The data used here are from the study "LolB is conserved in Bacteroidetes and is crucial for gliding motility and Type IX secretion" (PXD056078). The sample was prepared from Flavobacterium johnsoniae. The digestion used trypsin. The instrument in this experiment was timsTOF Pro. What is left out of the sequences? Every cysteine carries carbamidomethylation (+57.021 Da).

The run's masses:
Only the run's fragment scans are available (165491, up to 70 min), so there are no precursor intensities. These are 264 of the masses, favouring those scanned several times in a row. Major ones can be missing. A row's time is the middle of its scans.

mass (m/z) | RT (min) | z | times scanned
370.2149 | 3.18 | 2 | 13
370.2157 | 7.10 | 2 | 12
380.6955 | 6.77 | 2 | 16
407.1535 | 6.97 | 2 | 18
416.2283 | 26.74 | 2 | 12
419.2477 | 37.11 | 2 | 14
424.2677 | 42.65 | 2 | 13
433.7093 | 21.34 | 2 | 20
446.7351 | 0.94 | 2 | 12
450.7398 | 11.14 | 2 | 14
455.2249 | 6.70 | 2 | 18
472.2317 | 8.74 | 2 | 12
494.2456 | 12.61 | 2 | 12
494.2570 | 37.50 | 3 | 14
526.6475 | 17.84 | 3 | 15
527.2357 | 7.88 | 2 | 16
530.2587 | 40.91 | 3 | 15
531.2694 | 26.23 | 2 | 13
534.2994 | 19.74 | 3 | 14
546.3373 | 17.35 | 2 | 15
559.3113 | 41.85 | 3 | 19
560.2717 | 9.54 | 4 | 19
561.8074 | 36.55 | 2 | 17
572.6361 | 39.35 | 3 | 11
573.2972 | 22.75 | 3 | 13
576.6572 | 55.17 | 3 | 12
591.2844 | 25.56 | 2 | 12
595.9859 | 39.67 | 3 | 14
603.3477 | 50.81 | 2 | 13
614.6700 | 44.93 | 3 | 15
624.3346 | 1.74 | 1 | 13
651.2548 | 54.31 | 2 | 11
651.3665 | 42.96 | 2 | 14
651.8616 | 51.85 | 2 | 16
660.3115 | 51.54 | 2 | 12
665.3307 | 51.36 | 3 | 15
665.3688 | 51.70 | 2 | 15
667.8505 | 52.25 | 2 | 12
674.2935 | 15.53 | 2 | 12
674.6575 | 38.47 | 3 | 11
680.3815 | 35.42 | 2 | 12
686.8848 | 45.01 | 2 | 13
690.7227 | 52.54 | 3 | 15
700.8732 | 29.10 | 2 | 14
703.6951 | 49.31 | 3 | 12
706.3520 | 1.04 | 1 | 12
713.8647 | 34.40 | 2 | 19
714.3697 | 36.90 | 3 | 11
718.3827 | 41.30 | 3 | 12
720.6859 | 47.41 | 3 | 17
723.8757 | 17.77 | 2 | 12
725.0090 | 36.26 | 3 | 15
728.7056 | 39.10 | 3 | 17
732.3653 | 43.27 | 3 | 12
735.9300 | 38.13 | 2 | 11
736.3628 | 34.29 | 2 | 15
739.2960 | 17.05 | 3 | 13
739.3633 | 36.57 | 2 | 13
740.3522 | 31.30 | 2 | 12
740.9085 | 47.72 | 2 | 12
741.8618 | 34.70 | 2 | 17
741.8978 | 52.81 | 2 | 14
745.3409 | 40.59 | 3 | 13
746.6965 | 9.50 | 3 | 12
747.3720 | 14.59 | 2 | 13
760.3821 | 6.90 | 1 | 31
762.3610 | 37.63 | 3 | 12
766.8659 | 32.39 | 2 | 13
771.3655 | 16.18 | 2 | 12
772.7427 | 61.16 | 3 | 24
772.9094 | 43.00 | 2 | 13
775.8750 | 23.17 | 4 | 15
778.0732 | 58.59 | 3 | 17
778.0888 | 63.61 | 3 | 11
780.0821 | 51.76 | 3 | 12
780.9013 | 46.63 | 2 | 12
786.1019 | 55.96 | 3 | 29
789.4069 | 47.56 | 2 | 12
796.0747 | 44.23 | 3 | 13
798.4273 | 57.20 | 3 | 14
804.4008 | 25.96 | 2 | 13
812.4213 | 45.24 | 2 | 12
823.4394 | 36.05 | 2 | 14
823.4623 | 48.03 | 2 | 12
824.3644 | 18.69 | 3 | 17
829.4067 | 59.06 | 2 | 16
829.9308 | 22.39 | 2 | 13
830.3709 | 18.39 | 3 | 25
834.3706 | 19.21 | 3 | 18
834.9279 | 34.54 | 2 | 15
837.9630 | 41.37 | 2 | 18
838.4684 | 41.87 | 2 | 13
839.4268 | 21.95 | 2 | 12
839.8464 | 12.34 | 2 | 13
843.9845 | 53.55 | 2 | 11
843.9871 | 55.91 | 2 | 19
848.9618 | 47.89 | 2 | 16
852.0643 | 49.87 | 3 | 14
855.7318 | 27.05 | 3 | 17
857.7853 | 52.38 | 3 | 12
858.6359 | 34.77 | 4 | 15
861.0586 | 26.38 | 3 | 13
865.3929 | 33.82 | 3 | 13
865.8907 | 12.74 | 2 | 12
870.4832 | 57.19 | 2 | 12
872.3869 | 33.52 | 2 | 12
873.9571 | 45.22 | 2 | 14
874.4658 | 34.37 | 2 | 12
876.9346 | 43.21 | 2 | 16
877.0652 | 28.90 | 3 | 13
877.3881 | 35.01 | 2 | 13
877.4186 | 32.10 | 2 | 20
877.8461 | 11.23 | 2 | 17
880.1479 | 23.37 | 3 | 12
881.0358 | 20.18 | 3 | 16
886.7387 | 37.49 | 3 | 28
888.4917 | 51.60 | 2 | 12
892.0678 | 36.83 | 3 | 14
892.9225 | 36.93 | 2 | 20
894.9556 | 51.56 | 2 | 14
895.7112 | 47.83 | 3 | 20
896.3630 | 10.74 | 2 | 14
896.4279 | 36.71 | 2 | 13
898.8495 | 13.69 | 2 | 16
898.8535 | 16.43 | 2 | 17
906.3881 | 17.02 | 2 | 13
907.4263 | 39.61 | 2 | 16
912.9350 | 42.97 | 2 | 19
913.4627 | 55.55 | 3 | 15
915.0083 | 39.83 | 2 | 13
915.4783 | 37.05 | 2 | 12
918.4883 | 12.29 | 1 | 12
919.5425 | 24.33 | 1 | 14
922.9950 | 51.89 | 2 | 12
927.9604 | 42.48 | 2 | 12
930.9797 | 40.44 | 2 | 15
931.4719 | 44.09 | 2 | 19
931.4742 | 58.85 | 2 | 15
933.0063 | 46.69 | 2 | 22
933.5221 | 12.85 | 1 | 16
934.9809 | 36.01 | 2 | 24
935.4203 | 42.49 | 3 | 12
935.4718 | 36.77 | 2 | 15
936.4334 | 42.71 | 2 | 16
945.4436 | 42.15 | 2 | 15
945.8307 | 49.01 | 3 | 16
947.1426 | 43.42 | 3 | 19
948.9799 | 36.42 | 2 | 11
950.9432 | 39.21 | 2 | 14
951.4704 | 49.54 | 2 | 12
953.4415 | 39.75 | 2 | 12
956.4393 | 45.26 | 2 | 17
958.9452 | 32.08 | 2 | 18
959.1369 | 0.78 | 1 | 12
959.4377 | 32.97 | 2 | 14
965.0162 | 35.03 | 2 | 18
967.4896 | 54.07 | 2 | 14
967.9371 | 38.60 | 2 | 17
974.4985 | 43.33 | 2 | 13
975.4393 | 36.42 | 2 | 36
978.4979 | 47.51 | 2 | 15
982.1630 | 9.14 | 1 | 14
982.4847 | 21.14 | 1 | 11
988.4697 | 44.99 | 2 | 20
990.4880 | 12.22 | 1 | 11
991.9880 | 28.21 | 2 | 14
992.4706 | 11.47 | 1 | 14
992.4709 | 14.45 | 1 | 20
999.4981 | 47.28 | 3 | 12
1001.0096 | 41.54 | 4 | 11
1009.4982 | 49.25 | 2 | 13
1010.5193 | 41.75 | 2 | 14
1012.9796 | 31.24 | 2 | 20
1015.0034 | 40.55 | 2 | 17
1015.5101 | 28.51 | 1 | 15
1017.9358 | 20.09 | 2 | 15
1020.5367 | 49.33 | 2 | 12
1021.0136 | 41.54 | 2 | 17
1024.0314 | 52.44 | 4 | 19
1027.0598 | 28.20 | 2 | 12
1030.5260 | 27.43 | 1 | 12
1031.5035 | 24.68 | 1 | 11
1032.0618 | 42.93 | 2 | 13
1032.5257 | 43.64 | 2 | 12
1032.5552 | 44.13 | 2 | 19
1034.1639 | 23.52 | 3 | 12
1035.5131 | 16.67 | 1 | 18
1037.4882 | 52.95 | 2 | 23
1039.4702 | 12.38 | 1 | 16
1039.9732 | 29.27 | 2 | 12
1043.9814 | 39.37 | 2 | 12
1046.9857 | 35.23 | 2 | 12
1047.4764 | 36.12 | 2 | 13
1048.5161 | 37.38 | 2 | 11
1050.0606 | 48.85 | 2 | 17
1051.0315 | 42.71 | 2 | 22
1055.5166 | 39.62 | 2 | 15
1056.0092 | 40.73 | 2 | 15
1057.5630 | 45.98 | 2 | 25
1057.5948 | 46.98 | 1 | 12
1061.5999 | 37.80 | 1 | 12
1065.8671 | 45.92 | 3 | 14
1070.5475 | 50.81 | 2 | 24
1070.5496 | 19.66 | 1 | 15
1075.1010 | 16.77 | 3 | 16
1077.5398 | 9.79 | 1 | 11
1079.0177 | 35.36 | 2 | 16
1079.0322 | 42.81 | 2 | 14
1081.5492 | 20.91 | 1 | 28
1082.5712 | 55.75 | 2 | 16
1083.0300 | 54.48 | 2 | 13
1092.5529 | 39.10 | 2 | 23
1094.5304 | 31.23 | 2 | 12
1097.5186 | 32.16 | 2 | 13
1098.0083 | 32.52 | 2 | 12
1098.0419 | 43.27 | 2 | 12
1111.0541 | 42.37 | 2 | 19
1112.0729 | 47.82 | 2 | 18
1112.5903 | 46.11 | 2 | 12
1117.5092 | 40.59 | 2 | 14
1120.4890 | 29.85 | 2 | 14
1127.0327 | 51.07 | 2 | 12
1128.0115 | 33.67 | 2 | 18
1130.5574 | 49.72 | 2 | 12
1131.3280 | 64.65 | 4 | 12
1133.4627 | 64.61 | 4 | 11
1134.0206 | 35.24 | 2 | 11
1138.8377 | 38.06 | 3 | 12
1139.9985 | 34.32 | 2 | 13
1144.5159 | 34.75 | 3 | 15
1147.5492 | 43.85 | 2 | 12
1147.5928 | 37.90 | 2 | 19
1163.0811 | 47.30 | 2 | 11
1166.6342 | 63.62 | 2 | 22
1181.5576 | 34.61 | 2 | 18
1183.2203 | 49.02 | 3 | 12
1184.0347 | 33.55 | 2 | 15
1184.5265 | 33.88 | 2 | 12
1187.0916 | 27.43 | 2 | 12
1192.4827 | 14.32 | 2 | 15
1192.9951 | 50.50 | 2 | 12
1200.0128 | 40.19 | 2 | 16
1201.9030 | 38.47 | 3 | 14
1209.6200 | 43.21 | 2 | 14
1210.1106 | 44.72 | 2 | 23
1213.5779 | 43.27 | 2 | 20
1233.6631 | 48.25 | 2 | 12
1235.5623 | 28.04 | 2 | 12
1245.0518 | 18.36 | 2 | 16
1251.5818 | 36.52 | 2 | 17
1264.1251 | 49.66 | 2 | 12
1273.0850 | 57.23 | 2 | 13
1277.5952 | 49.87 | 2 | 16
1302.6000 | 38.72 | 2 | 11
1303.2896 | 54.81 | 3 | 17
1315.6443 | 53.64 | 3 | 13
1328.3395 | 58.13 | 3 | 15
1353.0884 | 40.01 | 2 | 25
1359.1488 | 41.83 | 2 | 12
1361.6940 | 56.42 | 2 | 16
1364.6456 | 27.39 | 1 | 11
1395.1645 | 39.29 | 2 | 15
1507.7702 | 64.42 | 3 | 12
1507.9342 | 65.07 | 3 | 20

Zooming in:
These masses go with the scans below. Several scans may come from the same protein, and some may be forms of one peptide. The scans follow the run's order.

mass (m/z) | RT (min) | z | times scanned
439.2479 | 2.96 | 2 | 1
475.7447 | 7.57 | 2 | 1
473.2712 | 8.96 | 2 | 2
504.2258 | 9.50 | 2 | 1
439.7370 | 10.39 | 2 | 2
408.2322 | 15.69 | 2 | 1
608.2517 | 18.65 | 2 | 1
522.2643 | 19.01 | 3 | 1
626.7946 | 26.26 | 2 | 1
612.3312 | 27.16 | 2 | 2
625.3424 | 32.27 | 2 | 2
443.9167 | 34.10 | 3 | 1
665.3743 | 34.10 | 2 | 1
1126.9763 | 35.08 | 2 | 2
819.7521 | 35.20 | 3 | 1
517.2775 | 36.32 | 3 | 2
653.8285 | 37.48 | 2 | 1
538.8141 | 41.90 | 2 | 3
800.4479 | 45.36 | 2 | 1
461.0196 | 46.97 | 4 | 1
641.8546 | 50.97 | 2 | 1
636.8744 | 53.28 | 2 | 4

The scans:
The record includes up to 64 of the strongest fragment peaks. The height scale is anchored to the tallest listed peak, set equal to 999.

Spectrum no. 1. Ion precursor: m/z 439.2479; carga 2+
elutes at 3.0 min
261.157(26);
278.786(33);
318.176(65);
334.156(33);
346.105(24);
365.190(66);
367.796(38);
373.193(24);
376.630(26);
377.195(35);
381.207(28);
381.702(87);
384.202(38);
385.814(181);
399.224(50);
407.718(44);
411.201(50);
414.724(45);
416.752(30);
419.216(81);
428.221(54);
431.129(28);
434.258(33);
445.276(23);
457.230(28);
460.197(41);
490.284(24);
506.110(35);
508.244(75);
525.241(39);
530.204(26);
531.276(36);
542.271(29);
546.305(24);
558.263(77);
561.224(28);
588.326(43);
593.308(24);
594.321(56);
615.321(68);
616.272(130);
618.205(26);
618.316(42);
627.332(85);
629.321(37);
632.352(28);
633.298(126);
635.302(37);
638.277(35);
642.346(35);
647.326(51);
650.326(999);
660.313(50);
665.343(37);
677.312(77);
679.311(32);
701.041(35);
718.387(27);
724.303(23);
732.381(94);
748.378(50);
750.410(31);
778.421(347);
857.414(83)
Interpreted peaks:
mz,ion
261.16,y2 +NK
318.18,y3 +G
593.31,y5 +FQ
650.33,y6 +G
778.42,y7 +K
633.30,y6-NH3
381.21,y7-NH3++
Possible identities:
  VKGFQGNK, 0.98
From: Periplasmic beta-glucosidase (SAMN05444388_101366, A0A1M5GDM2)

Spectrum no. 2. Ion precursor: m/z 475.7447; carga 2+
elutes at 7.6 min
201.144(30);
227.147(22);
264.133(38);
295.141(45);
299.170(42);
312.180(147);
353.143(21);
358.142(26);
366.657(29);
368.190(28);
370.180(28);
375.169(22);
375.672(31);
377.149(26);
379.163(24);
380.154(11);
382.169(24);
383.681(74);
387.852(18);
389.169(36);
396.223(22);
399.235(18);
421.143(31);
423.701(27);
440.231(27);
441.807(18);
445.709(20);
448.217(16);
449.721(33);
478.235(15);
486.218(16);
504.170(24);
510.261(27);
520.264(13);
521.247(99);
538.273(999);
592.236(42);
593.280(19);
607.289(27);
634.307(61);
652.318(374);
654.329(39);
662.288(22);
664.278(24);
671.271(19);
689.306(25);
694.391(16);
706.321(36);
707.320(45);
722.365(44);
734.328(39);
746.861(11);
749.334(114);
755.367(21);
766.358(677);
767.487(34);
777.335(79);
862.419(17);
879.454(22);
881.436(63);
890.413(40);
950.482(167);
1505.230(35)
Interpreted peaks:
mz,ion
312.18,y2 +HR
538.27,y4 +PE
652.32,y5 +N
766.36,y6 +N
383.68,y6++
879.45,y7 +L
440.23,y7++
299.17,b3 +ALN
510.26,b5 +NP
520.26,y4-H2O
521.25,y4-NH3
634.31,y5-H2O
749.33,y6-NH3
375.17,y6-NH3++
862.42,y7-NH3
950.48,p
Possible identities:
  ALNNPEHR, 0.99
From: Periplasmic beta-glucosidase (SAMN05444388_101366, A0A1M5GDM2)

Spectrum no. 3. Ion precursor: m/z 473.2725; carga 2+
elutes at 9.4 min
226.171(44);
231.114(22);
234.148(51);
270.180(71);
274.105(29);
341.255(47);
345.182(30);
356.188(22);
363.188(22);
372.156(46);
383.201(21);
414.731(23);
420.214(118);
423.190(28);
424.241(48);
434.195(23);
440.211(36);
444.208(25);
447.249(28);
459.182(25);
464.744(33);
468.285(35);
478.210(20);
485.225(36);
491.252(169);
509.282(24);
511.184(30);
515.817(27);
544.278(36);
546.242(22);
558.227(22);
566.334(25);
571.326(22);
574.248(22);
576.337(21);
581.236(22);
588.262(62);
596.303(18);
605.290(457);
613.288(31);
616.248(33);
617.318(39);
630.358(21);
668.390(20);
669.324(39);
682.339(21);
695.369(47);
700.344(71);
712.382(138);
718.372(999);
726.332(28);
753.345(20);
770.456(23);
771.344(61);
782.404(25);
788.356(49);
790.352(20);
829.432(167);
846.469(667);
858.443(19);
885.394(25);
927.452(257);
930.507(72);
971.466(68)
Interpreted peaks:
mz,ion
234.15,y2 +SK
363.19,y3 +E
420.21,y4 +G
491.25,y5 +A
605.29,y6 +N
718.37,y7 +L
846.47,y8 +K
341.26,b3 +VKL
345.18,y3-H2O
588.26,y6-NH3
829.43,y8-NH3
414.73,y8-H2O++
566.33,b6-NH3
695.37,b7-NH3
782.40,b8-NH3
274.11,internal GES
Possible identities:
  VKLNAGESK, 0.99
From: Periplasmic beta-glucosidase (SAMN05444388_101366, A0A1M5GDM2)

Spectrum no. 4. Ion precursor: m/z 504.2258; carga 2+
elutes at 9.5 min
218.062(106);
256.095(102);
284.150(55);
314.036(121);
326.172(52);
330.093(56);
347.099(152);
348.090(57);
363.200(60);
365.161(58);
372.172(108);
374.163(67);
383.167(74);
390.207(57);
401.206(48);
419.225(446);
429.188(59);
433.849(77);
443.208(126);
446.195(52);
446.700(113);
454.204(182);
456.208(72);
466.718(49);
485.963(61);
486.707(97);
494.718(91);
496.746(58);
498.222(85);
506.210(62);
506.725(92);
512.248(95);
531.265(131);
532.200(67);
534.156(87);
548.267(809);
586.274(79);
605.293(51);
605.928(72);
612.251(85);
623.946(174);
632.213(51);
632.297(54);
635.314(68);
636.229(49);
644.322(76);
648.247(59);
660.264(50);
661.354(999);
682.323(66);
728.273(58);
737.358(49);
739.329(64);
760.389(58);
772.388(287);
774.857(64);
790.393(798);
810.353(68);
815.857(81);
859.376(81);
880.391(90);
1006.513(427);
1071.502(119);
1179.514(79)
Interpreted peaks:
mz,ion
419.23,y4
548.27,y5 +E
661.35,y6 +I
790.39,y7 +E
218.06,b2 +GC
347.10,b3 +E
644.32,y6-NH3
772.39,y7-H2O
466.72,y8-H2O++
401.21,internal IEGT
Possible identities:
  GCEIEGTNK, 0.99
From: Periplasmic beta-glucosidase (SAMN05444388_101366, A0A1M5GDM2)

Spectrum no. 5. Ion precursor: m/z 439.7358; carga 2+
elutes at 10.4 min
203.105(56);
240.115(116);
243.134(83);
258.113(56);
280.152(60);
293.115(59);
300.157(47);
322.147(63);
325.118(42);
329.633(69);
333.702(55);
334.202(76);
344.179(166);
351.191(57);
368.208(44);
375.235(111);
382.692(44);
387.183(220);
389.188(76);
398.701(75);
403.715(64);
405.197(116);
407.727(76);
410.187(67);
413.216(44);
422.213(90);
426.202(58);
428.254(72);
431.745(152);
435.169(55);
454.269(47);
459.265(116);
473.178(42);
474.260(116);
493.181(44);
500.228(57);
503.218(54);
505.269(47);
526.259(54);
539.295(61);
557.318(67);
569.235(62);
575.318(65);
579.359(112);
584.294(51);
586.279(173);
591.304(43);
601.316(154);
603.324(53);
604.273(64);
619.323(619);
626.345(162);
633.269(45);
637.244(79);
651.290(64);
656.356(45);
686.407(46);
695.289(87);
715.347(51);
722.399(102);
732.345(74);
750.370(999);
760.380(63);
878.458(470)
Interpreted peaks:
mz,ion
405.20,y3 +EEK
619.32,y5 +TI
750.37,y6 +M
603.32,b5
387.18,y3-H2O
601.32,y5-H2O
586.28,b5-NH3
715.35,b6-NH3
575.32,a5
344.18,internal TIE
Possible identities:
  KMTIEEK, 0.45
  KMTLEEK, 0.45
From: Periplasmic beta-glucosidase (SAMN05444388_101366, A0A1M5GDM2)

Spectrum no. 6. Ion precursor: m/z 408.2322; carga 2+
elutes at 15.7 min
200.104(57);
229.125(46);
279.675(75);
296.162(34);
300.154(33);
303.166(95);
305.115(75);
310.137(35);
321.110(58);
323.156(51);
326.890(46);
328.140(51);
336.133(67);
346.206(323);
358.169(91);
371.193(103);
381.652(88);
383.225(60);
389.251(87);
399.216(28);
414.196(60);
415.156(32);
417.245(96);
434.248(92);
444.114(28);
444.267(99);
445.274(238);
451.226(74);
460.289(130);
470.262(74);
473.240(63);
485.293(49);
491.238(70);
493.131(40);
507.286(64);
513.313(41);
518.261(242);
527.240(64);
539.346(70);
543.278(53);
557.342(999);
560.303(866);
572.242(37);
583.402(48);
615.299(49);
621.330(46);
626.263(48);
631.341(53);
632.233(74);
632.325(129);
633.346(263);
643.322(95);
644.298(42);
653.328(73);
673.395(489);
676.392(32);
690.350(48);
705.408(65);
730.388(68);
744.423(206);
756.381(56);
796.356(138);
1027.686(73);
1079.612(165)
Interpreted peaks:
mz,ion
346.21,y3 +AQK
445.27,y4 +V
560.30,y5 +D
673.40,y6 +L
744.42,y7 +A
371.19,b4
470.26,b5 +V
543.28,y5-NH3
300.15,internal ALD
414.20,internal DVAQ
Possible identities:
  AALDVAQK, 0.99
From: Periplasmic beta-glucosidase (SAMN05444388_101366, A0A1M5GDM2)

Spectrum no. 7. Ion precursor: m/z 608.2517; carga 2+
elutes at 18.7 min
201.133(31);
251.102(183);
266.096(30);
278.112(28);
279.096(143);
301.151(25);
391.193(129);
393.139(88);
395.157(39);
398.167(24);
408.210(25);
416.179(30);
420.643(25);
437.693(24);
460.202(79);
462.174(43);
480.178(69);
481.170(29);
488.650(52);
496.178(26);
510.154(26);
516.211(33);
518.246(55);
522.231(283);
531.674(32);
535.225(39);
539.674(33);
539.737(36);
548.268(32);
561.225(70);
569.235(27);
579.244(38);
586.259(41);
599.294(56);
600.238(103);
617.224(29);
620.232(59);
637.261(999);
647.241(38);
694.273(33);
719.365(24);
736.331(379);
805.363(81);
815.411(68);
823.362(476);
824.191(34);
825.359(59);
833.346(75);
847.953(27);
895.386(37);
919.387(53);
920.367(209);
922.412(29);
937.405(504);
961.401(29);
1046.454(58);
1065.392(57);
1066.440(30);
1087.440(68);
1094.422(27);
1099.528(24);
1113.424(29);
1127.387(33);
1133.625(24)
Interpreted peaks:
mz,ion
391.19,y3 +SER
522.23,y4 +M
637.26,y5 +D
736.33,y6 +V
823.36,y7 +S
937.41,y8 +N
279.10,b2 +DY
393.14,b3 +N
480.18,b4 +S
579.24,b5 +V
694.27,b6 +D
620.23,y5-NH3
805.36,y7-H2O
919.39,y8-H2O
920.37,y8-NH3
460.20,y8-H2O++
561.23,b5-H2O
251.10,a2
278.11,internal YN
301.15,internal NSV
416.18,internal NSVD
Possible identities:
  DYNSVDMSER, 0.99
From: Periplasmic beta-glucosidase (SAMN05444388_101366, A0A1M5GDM2)

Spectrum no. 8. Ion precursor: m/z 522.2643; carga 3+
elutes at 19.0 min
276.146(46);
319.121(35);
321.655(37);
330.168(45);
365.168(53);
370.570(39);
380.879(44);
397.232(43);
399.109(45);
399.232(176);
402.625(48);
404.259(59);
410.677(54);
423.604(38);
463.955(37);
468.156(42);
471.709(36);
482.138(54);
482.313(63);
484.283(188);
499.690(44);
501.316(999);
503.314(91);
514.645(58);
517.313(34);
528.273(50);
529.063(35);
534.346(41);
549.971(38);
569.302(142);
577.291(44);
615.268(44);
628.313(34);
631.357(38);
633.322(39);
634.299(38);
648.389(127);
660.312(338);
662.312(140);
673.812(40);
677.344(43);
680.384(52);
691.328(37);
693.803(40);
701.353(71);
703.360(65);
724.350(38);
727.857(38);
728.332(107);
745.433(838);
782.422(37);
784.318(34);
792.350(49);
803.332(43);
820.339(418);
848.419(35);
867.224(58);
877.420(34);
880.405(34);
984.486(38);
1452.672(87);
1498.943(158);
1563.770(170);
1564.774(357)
Interpreted peaks:
mz,ion
404.26,y3 +TKR
501.32,y4 +P
648.39,y5 +F
745.43,y6 +P
399.23,b3 +RLE
660.31,b5 +TC
820.34,b6 +C
410.68,b6++
484.28,y4-NH3
631.36,y5-NH3
321.66,b5-H2O++
803.33,b6-NH3
792.35,a6
1564.77,p
Possible identities:
  RLETCCPFPTKR, 0.99
From: Hypothetical lipoprotein (Fjoh_3511, A5FE51)

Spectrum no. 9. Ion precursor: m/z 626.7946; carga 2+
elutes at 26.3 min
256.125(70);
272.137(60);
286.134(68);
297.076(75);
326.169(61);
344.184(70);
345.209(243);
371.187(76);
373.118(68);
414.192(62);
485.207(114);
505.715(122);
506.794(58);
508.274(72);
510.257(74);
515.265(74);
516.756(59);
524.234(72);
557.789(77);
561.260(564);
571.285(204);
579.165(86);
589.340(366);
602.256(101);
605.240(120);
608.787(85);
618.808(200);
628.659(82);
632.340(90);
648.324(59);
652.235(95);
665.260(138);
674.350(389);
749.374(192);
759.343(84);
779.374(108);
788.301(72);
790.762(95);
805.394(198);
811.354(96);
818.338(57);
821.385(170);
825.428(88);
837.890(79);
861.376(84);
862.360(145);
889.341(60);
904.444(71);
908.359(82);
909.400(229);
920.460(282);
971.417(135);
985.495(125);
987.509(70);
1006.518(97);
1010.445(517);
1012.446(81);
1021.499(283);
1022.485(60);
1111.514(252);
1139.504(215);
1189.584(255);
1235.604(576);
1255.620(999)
Interpreted peaks:
mz,ion
345.21,y3 +PTK
589.34,y5 +PF
749.37,y6 +C
909.40,y7 +C
1010.45,y8 +T
1139.50,y9 +E
344.18,b3 +LET
908.36,b7
326.17,b3-H2O
Possible identities:
  LETCCPFPTK, 0.99
From: Hypothetical lipoprotein (Fjoh_3511, A5FE51)

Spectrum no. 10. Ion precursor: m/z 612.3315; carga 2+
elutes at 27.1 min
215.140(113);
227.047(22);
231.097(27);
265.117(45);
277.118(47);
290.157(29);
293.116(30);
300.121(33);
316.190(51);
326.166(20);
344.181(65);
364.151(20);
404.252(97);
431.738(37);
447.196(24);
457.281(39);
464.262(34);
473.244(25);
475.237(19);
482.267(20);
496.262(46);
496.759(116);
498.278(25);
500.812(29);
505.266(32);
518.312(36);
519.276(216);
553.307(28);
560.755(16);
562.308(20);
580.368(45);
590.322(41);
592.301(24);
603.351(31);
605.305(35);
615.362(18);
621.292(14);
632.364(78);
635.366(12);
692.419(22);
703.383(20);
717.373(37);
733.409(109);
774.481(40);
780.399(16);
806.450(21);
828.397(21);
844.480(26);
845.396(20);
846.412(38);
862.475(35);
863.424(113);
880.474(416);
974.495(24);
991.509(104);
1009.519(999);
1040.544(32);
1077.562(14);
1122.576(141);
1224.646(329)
Interpreted peaks:
mz,ion
404.25,y3 +KEK
519.28,y4 +D
632.36,y5 +I
733.41,y6 +T
880.47,y7 +F
1009.52,y8 +E
505.27,y8++
215.14,b2 +TI
344.18,b3 +E
592.30,b5 +FT
1077.56,b9
862.48,y7-H2O
431.74,y7-H2O++
991.51,y8-H2O
496.26,y8-H2O++
496.76,y8-NH3++
326.17,b3-H2O
473.24,b4-H2O
316.19,a3
277.12,internal EF
Possible identities:
  TIEFTIDKEK, 0.99
From: Periplasmic beta-glucosidase (SAMN05444388_101366, A0A1M5GDM2)

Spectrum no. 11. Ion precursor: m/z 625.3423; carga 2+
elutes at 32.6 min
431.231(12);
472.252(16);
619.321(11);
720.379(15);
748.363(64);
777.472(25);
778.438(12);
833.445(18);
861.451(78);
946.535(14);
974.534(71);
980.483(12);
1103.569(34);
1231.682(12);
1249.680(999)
Interpreted peaks:
mz,ion
778.44,y6
980.48,y8 +SD
472.25,b4
619.32,b5 +F
748.36,b6 +E
861.45,b7 +L
431.23,b7++
974.53,b8 +L
1103.57,b9 +E
946.54,a8
1249.68,p
Possible identities:
  LRSDFELLEK, 0.99
From: Periplasmic beta-glucosidase (SAMN05444388_101366, A0A1M5GDM2)

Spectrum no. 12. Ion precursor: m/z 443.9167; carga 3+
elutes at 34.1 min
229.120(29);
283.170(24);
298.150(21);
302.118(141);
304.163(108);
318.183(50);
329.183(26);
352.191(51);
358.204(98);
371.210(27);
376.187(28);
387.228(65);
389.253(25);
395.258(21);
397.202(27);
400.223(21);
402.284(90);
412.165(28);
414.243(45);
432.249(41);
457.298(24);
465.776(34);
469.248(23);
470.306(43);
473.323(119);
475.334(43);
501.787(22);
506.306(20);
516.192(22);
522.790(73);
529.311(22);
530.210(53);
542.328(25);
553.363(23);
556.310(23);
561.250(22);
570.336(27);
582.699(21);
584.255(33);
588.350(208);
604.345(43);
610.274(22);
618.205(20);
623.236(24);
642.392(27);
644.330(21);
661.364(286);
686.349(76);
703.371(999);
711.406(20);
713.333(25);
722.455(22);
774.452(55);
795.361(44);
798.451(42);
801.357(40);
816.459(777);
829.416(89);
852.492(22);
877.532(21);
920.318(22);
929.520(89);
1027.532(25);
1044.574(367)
Interpreted peaks:
mz,ion
402.28,y3 +VKR
473.32,y4 +A
588.35,y5 +D
703.37,y6 +D
352.19,y6++
816.46,y7 +I
1044.57,y9 +DL
522.79,y9++
1027.53,b10
570.34,y5-H2O
686.35,y6-NH3
798.45,y7-H2O
400.22,y7-NH3++
229.12,internal DL
Possible identities:
  VSVDLIDDAVKR, 0.99
From: Periplasmic beta-glucosidase (SAMN05444388_101366, A0A1M5GDM2)

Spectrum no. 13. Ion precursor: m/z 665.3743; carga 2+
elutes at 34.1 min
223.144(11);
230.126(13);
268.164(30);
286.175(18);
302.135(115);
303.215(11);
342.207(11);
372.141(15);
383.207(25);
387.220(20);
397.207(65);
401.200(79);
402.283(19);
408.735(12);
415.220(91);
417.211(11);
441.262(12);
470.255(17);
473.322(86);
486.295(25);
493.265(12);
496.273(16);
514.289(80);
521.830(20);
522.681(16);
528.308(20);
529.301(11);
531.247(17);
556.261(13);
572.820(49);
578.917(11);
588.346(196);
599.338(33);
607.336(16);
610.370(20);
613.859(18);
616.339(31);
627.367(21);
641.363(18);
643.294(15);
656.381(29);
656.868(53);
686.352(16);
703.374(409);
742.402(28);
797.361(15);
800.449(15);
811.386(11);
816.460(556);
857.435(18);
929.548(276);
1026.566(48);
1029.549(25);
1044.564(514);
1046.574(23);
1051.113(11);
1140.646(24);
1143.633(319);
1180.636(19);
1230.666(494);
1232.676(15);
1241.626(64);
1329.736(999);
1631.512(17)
The same neutral mass as scan 12, in a different charge state and at about the same time. The peaks in common include that scan's y3, y4, y5, y6, y7 and y9.
Interpreted peaks:
mz,ion
303.22,y2 +KR
402.28,y3 +V
473.32,y4 +A
588.35,y5 +D
703.37,y6 +D
816.46,y7 +I
408.74,y7++
929.55,y8 +L
1044.56,y9 +D
1143.63,y10 +V
1230.67,y11 +S
286.18,b3 +VSV
401.20,b4 +D
514.29,b5 +L
627.37,b6 +I
742.40,b7 +D
857.44,b8 +D
686.35,y6-NH3
1026.57,y9-H2O
607.34,y11-NH3++
268.16,b3-H2O
496.27,b5-H2O
486.30,a5
656.87,p-NH3++
1329.74,p
302.14,internal SVD
415.22,internal SVDL
Possible identities:
  VSVDLIDDAVKR, 0.99
From: Periplasmic beta-glucosidase (SAMN05444388_101366, A0A1M5GDM2)

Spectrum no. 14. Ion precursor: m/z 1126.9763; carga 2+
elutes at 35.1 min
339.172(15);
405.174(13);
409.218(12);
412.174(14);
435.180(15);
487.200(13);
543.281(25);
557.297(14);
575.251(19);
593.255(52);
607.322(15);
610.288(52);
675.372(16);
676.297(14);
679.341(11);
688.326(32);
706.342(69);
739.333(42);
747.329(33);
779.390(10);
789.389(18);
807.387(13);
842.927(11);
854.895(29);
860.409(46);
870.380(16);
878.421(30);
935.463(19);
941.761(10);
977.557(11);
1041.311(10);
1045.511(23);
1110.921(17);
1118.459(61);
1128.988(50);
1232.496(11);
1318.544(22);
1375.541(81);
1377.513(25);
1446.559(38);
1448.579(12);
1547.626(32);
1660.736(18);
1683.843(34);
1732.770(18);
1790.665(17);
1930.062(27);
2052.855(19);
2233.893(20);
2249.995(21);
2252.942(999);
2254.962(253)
Interpreted peaks:
mz,ion
409.22,y3 +AYR
610.29,y5 +SN
739.33,y6 +E
870.38,y7 +M
1375.54,y12
1446.56,y13 +A
1547.63,y14 +T
2052.86,y19
435.18,b4
593.26,b6 +SA
706.34,b7 +I
807.39,b8 +T
878.42,b9 +A
935.46,b10 +G
575.25,b6-H2O
688.33,b7-H2O
789.39,b8-H2O
860.41,b9-H2O
779.39,a8
1118.46,p-NH3++
2252.94,p
Possible identities:
  EAAYSAITAGSDMDMESNAYR, 0.99
From: Periplasmic beta-glucosidase (SAMN05444388_101366, A0A1M5GDM2)

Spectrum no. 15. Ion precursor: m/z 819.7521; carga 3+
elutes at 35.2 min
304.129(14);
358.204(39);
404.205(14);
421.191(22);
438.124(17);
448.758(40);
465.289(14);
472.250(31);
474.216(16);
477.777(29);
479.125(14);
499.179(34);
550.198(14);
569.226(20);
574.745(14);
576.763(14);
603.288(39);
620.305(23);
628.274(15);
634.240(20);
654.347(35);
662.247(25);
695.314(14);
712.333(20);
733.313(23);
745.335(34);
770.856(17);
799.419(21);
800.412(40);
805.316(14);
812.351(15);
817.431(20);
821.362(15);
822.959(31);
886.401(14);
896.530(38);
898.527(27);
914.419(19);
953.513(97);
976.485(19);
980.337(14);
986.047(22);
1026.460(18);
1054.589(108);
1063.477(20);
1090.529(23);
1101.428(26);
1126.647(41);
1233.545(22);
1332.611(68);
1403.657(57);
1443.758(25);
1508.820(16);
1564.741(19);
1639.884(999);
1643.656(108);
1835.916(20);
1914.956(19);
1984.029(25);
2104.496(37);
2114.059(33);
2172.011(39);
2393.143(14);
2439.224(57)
Interpreted peaks:
mz,ion
358.20,y3 +PNK
472.25,y4 +N
896.53,y8
448.76,y8++
1054.59,y10 +TG
654.35,b6
817.43,b7 +Y
1090.53,b10 +TGD
1332.61,b12 +NQ
1403.66,b13 +A
1914.96,y18-NH3
799.42,b7-H2O
Possible identities:
  IGQLNQYTGDNQATGPITINPNK, 0.90
From: Periplasmic beta-glucosidase (SAMN05444388_101366, A0A1M5GDM2)

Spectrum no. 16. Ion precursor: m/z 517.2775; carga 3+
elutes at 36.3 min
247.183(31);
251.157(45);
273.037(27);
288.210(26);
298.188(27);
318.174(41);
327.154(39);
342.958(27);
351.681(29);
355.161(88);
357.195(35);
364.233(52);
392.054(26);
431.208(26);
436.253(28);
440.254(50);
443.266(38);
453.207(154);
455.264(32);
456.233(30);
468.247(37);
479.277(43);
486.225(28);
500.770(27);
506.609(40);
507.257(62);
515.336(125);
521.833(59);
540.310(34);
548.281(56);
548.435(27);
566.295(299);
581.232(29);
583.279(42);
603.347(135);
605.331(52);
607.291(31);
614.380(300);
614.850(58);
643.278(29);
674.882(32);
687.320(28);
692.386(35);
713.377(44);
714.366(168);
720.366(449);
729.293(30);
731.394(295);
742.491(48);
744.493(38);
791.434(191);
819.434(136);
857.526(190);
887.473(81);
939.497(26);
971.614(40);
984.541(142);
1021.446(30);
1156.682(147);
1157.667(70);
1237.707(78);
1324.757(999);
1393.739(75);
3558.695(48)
Interpreted peaks:
mz,ion
731.39,y6
887.47,y8 +GV
984.54,y9 +P
453.21,b4
566.30,b5 +L
720.37,b7 +PG
819.43,b8 +V
713.38,y6-H2O
714.37,y6-NH3
357.20,y6-H2O++
540.31,y10-H2O++
548.28,b5-H2O
351.68,b7-H2O++
791.43,a8
364.23,internal IHL
Possible identities:
  SDIHLPGVQEDLVK, 0.90
From: Periplasmic beta-glucosidase (SAMN05444388_101366, A0A1M5GDM2)

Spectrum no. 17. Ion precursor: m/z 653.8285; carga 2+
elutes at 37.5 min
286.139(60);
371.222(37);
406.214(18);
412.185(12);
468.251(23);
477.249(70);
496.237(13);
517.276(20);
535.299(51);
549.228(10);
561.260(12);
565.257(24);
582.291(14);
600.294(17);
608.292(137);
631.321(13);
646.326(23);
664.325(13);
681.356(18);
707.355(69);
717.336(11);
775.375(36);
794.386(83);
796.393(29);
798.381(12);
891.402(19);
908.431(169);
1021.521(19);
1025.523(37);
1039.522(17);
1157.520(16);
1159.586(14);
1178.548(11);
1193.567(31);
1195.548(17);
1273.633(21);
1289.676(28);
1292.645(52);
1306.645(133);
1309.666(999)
Interpreted peaks:
mz,ion
406.21,y3 +CVK
477.25,y4 +A
608.29,y5 +M
707.36,y6 +V
794.39,y7 +S
908.43,y8 +N
1021.52,y9 +L
1193.57,y11 +GD
286.14,b3 +LGD
600.29,b6 +LNS
891.40,y8-NH3
496.24,b5-NH3
582.29,b6-H2O
681.36,b7-H2O
1306.65,p
Possible identities:
  LGDLNSVMACVK, 0.99
From: Periplasmic beta-glucosidase (SAMN05444388_101366, A0A1M5GDM2)

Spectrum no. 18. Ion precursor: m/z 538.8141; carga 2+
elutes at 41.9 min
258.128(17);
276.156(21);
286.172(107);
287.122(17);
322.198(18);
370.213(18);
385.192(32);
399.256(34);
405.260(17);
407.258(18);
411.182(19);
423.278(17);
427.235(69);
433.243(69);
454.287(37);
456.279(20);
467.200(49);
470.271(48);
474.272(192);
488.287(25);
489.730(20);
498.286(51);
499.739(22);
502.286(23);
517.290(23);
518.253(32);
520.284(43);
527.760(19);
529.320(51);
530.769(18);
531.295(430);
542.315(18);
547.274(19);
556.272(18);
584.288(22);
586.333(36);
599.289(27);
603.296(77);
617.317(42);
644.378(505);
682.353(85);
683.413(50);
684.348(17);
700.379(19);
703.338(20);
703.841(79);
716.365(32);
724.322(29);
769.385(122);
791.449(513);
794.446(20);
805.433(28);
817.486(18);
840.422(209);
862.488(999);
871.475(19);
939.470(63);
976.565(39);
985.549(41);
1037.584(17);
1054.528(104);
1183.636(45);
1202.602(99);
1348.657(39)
Interpreted peaks:
mz,ion
474.27,y4
531.30,y5 +G
644.38,y6 +I
791.45,y7 +F
862.49,y8 +A
488.29,y9++ +I
286.17,b3 +TIA
433.24,b4 +F
385.19,internal GPMV
Possible identities:
  TIAFIGPMVK, 0.99
From: Periplasmic beta-glucosidase (SAMN05444388_101366, A0A1M5GDM2)

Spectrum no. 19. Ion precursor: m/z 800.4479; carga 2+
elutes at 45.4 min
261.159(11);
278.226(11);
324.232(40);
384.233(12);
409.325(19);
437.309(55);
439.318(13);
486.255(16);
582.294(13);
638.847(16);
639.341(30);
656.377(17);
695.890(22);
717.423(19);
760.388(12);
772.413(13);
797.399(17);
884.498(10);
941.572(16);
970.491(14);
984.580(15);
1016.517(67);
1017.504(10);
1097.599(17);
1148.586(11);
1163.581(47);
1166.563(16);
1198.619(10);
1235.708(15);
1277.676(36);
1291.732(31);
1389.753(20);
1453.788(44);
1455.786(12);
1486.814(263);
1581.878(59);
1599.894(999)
Interpreted peaks:
mz,ion
1016.52,y9
1163.58,y10 +F
582.29,y10++
638.85,y11++ +L
1389.75,y12 +L
1486.81,y13 +P
324.23,b3 +IPL
437.31,b4 +L
884.50,b8
1453.79,b13
1599.89,p
656.38,internal PLLFGQ
Possible identities:
  IPLLFGQDVIHGYK, 0.99
From: Periplasmic beta-glucosidase (SAMN05444388_101366, A0A1M5GDM2)

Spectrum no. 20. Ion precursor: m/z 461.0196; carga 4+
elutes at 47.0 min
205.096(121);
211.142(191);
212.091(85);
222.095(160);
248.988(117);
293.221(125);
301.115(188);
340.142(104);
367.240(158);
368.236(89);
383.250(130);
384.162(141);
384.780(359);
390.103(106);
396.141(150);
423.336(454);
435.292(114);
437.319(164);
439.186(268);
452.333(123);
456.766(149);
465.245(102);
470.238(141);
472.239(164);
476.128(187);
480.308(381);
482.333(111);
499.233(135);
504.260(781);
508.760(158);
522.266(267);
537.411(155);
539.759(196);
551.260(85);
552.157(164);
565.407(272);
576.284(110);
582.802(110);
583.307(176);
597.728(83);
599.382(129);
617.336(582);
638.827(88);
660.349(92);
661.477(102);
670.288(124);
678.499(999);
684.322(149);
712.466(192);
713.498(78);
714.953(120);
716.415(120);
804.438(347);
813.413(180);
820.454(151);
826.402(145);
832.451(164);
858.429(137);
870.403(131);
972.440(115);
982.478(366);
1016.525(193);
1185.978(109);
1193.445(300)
Interpreted peaks:
mz,ion
504.26,y4
617.34,y5 +I
716.42,y6 +V
1016.53,y9 +GQD
508.76,y9++
638.83,y11++ +LF
565.41,b5
678.50,b6 +L
813.41,y7-H2O
435.29,b4-NH3
661.48,b6-NH3
537.41,a5
456.77,p-NH3++++
301.12,internal GQD
465.25,internal DVIH
Possible identities:
  LKIPLLFGQDVIHGYK, 0.90
From: Periplasmic beta-glucosidase (SAMN05444388_101366, A0A1M5GDM2)

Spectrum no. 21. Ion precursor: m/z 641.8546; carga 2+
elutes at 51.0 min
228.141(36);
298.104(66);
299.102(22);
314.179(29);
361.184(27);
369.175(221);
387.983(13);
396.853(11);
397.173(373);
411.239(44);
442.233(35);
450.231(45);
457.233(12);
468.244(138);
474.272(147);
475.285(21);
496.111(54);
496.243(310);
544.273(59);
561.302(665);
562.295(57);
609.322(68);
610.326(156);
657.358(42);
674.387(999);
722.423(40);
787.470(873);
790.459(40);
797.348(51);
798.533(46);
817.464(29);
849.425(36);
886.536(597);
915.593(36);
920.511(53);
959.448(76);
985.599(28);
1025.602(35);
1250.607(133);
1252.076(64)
Interpreted peaks:
mz,ion
361.18,y3 +GER
474.27,y4 +I
561.30,y5 +S
674.39,y6 +L
787.47,y7 +I
886.54,y8 +V
985.60,y9 +V
298.10,b3 +[Gln->pyro-Glu]-QAD
397.17,b4 +V
496.24,b5 +V
609.32,b6 +I
544.27,y5-NH3
657.36,y6-NH3
369.18,a4
468.24,a5
Possible identities:
  [Gln->pyro-Glu]-QADVVILSIGER, 0.99
From: Periplasmic beta-glucosidase (SAMN05444388_101366, A0A1M5GDM2)

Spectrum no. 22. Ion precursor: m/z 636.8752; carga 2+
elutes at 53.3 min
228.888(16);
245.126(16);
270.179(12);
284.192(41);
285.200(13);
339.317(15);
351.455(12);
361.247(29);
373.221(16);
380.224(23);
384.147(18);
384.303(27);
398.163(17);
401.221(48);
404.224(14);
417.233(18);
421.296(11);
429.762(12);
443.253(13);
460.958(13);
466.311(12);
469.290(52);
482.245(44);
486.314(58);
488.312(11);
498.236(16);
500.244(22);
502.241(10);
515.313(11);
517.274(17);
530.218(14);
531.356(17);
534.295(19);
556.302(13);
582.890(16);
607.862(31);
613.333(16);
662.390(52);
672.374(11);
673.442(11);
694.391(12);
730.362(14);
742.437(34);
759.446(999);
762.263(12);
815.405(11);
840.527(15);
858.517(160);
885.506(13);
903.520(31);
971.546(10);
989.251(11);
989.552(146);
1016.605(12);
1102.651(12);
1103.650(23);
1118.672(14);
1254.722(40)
Interpreted peaks:
mz,ion
361.25,y3 +TLK
531.36,y5 +GL
662.39,y6 +M
759.45,y7 +P
380.22,y7++
858.52,y8 +V
429.76,y8++
989.55,y9 +M
1102.65,y10 +L
284.19,b3 +GIL
971.55,y9-H2O
Possible identities:
  GILMVPMGLTLK, 0.99
From: Hypothetical lipoprotein (Fjoh_3511, A5FE51)

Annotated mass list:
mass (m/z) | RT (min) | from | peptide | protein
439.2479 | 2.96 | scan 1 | VKGFQGNK | Periplasmic beta-glucosidase (A0A1M5GDM2)
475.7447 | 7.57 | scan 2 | ALNNPEHR | Periplasmic beta-glucosidase (A0A1M5GDM2)
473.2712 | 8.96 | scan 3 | VKLNAGESK | Periplasmic beta-glucosidase (A0A1M5GDM2)
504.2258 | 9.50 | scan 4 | GCEIEGTNK | Periplasmic beta-glucosidase (A0A1M5GDM2)
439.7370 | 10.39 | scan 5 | KMTIEEK (I or L uncertain) | Periplasmic beta-glucosidase (A0A1M5GDM2)
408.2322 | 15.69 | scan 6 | AALDVAQK | Periplasmic beta-glucosidase (A0A1M5GDM2)
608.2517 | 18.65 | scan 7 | DYNSVDMSER | Periplasmic beta-glucosidase (A0A1M5GDM2)
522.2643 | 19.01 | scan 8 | RLETCCPFPTKR | Hypothetical lipoprotein (A5FE51)
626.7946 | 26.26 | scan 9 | LETCCPFPTK | Hypothetical lipoprotein (A5FE51)
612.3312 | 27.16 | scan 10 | TIEFTIDKEK | Periplasmic beta-glucosidase (A0A1M5GDM2)
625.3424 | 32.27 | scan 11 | LRSDFELLEK | Periplasmic beta-glucosidase (A0A1M5GDM2)
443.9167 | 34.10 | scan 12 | VSVDLIDDAVKR | Periplasmic beta-glucosidase (A0A1M5GDM2)
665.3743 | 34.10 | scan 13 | VSVDLIDDAVKR | Periplasmic beta-glucosidase (A0A1M5GDM2)
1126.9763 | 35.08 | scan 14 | EAAYSAITAGSDMDMESNAYR | Periplasmic beta-glucosidase (A0A1M5GDM2)
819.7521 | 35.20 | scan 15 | IGQLNQYTGDNQATGPITINPNK | Periplasmic beta-glucosidase (A0A1M5GDM2)
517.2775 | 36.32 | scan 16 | SDIHLPGVQEDLVK | Periplasmic beta-glucosidase (A0A1M5GDM2)
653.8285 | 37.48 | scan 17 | LGDLNSVMACVK | Periplasmic beta-glucosidase (A0A1M5GDM2)
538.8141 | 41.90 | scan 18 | TIAFIGPMVK | Periplasmic beta-glucosidase (A0A1M5GDM2)
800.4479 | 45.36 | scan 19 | IPLLFGQDVIHGYK | Periplasmic beta-glucosidase (A0A1M5GDM2)
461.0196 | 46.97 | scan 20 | LKIPLLFGQDVIHGYK | Periplasmic beta-glucosidase (A0A1M5GDM2)
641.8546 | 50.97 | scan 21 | [Gln->pyro-Glu]-QADVVILSIGER | Periplasmic beta-glucosidase (A0A1M5GDM2)
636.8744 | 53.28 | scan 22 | GILMVPMGLTLK | Hypothetical lipoprotein (A5FE51)

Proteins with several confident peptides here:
- Scans 1, 2, 3, 4, 5, 6, 7, 10, 11, 12, 13, 14, 15, 16, 17, 18, 19, 20 and 21: 18 peptides of Periplasmic beta-glucosidase (SAMN05444388_101366, A0A1M5GDM2). These scans cover residues 33-62, 95-110, 182-201, 214-223, 298-318, 330-341, 367-374, 376-383, 403-412, 456-464, 476-487, 498-511, 686-704 and 734-743 of its 743 residues.
- Scans 8, 9 and 22: 3 peptides of Hypothetical lipoprotein (Fjoh_3511, A5FE51). These scans cover residues 94-105 and 137-148 of its 150 residues.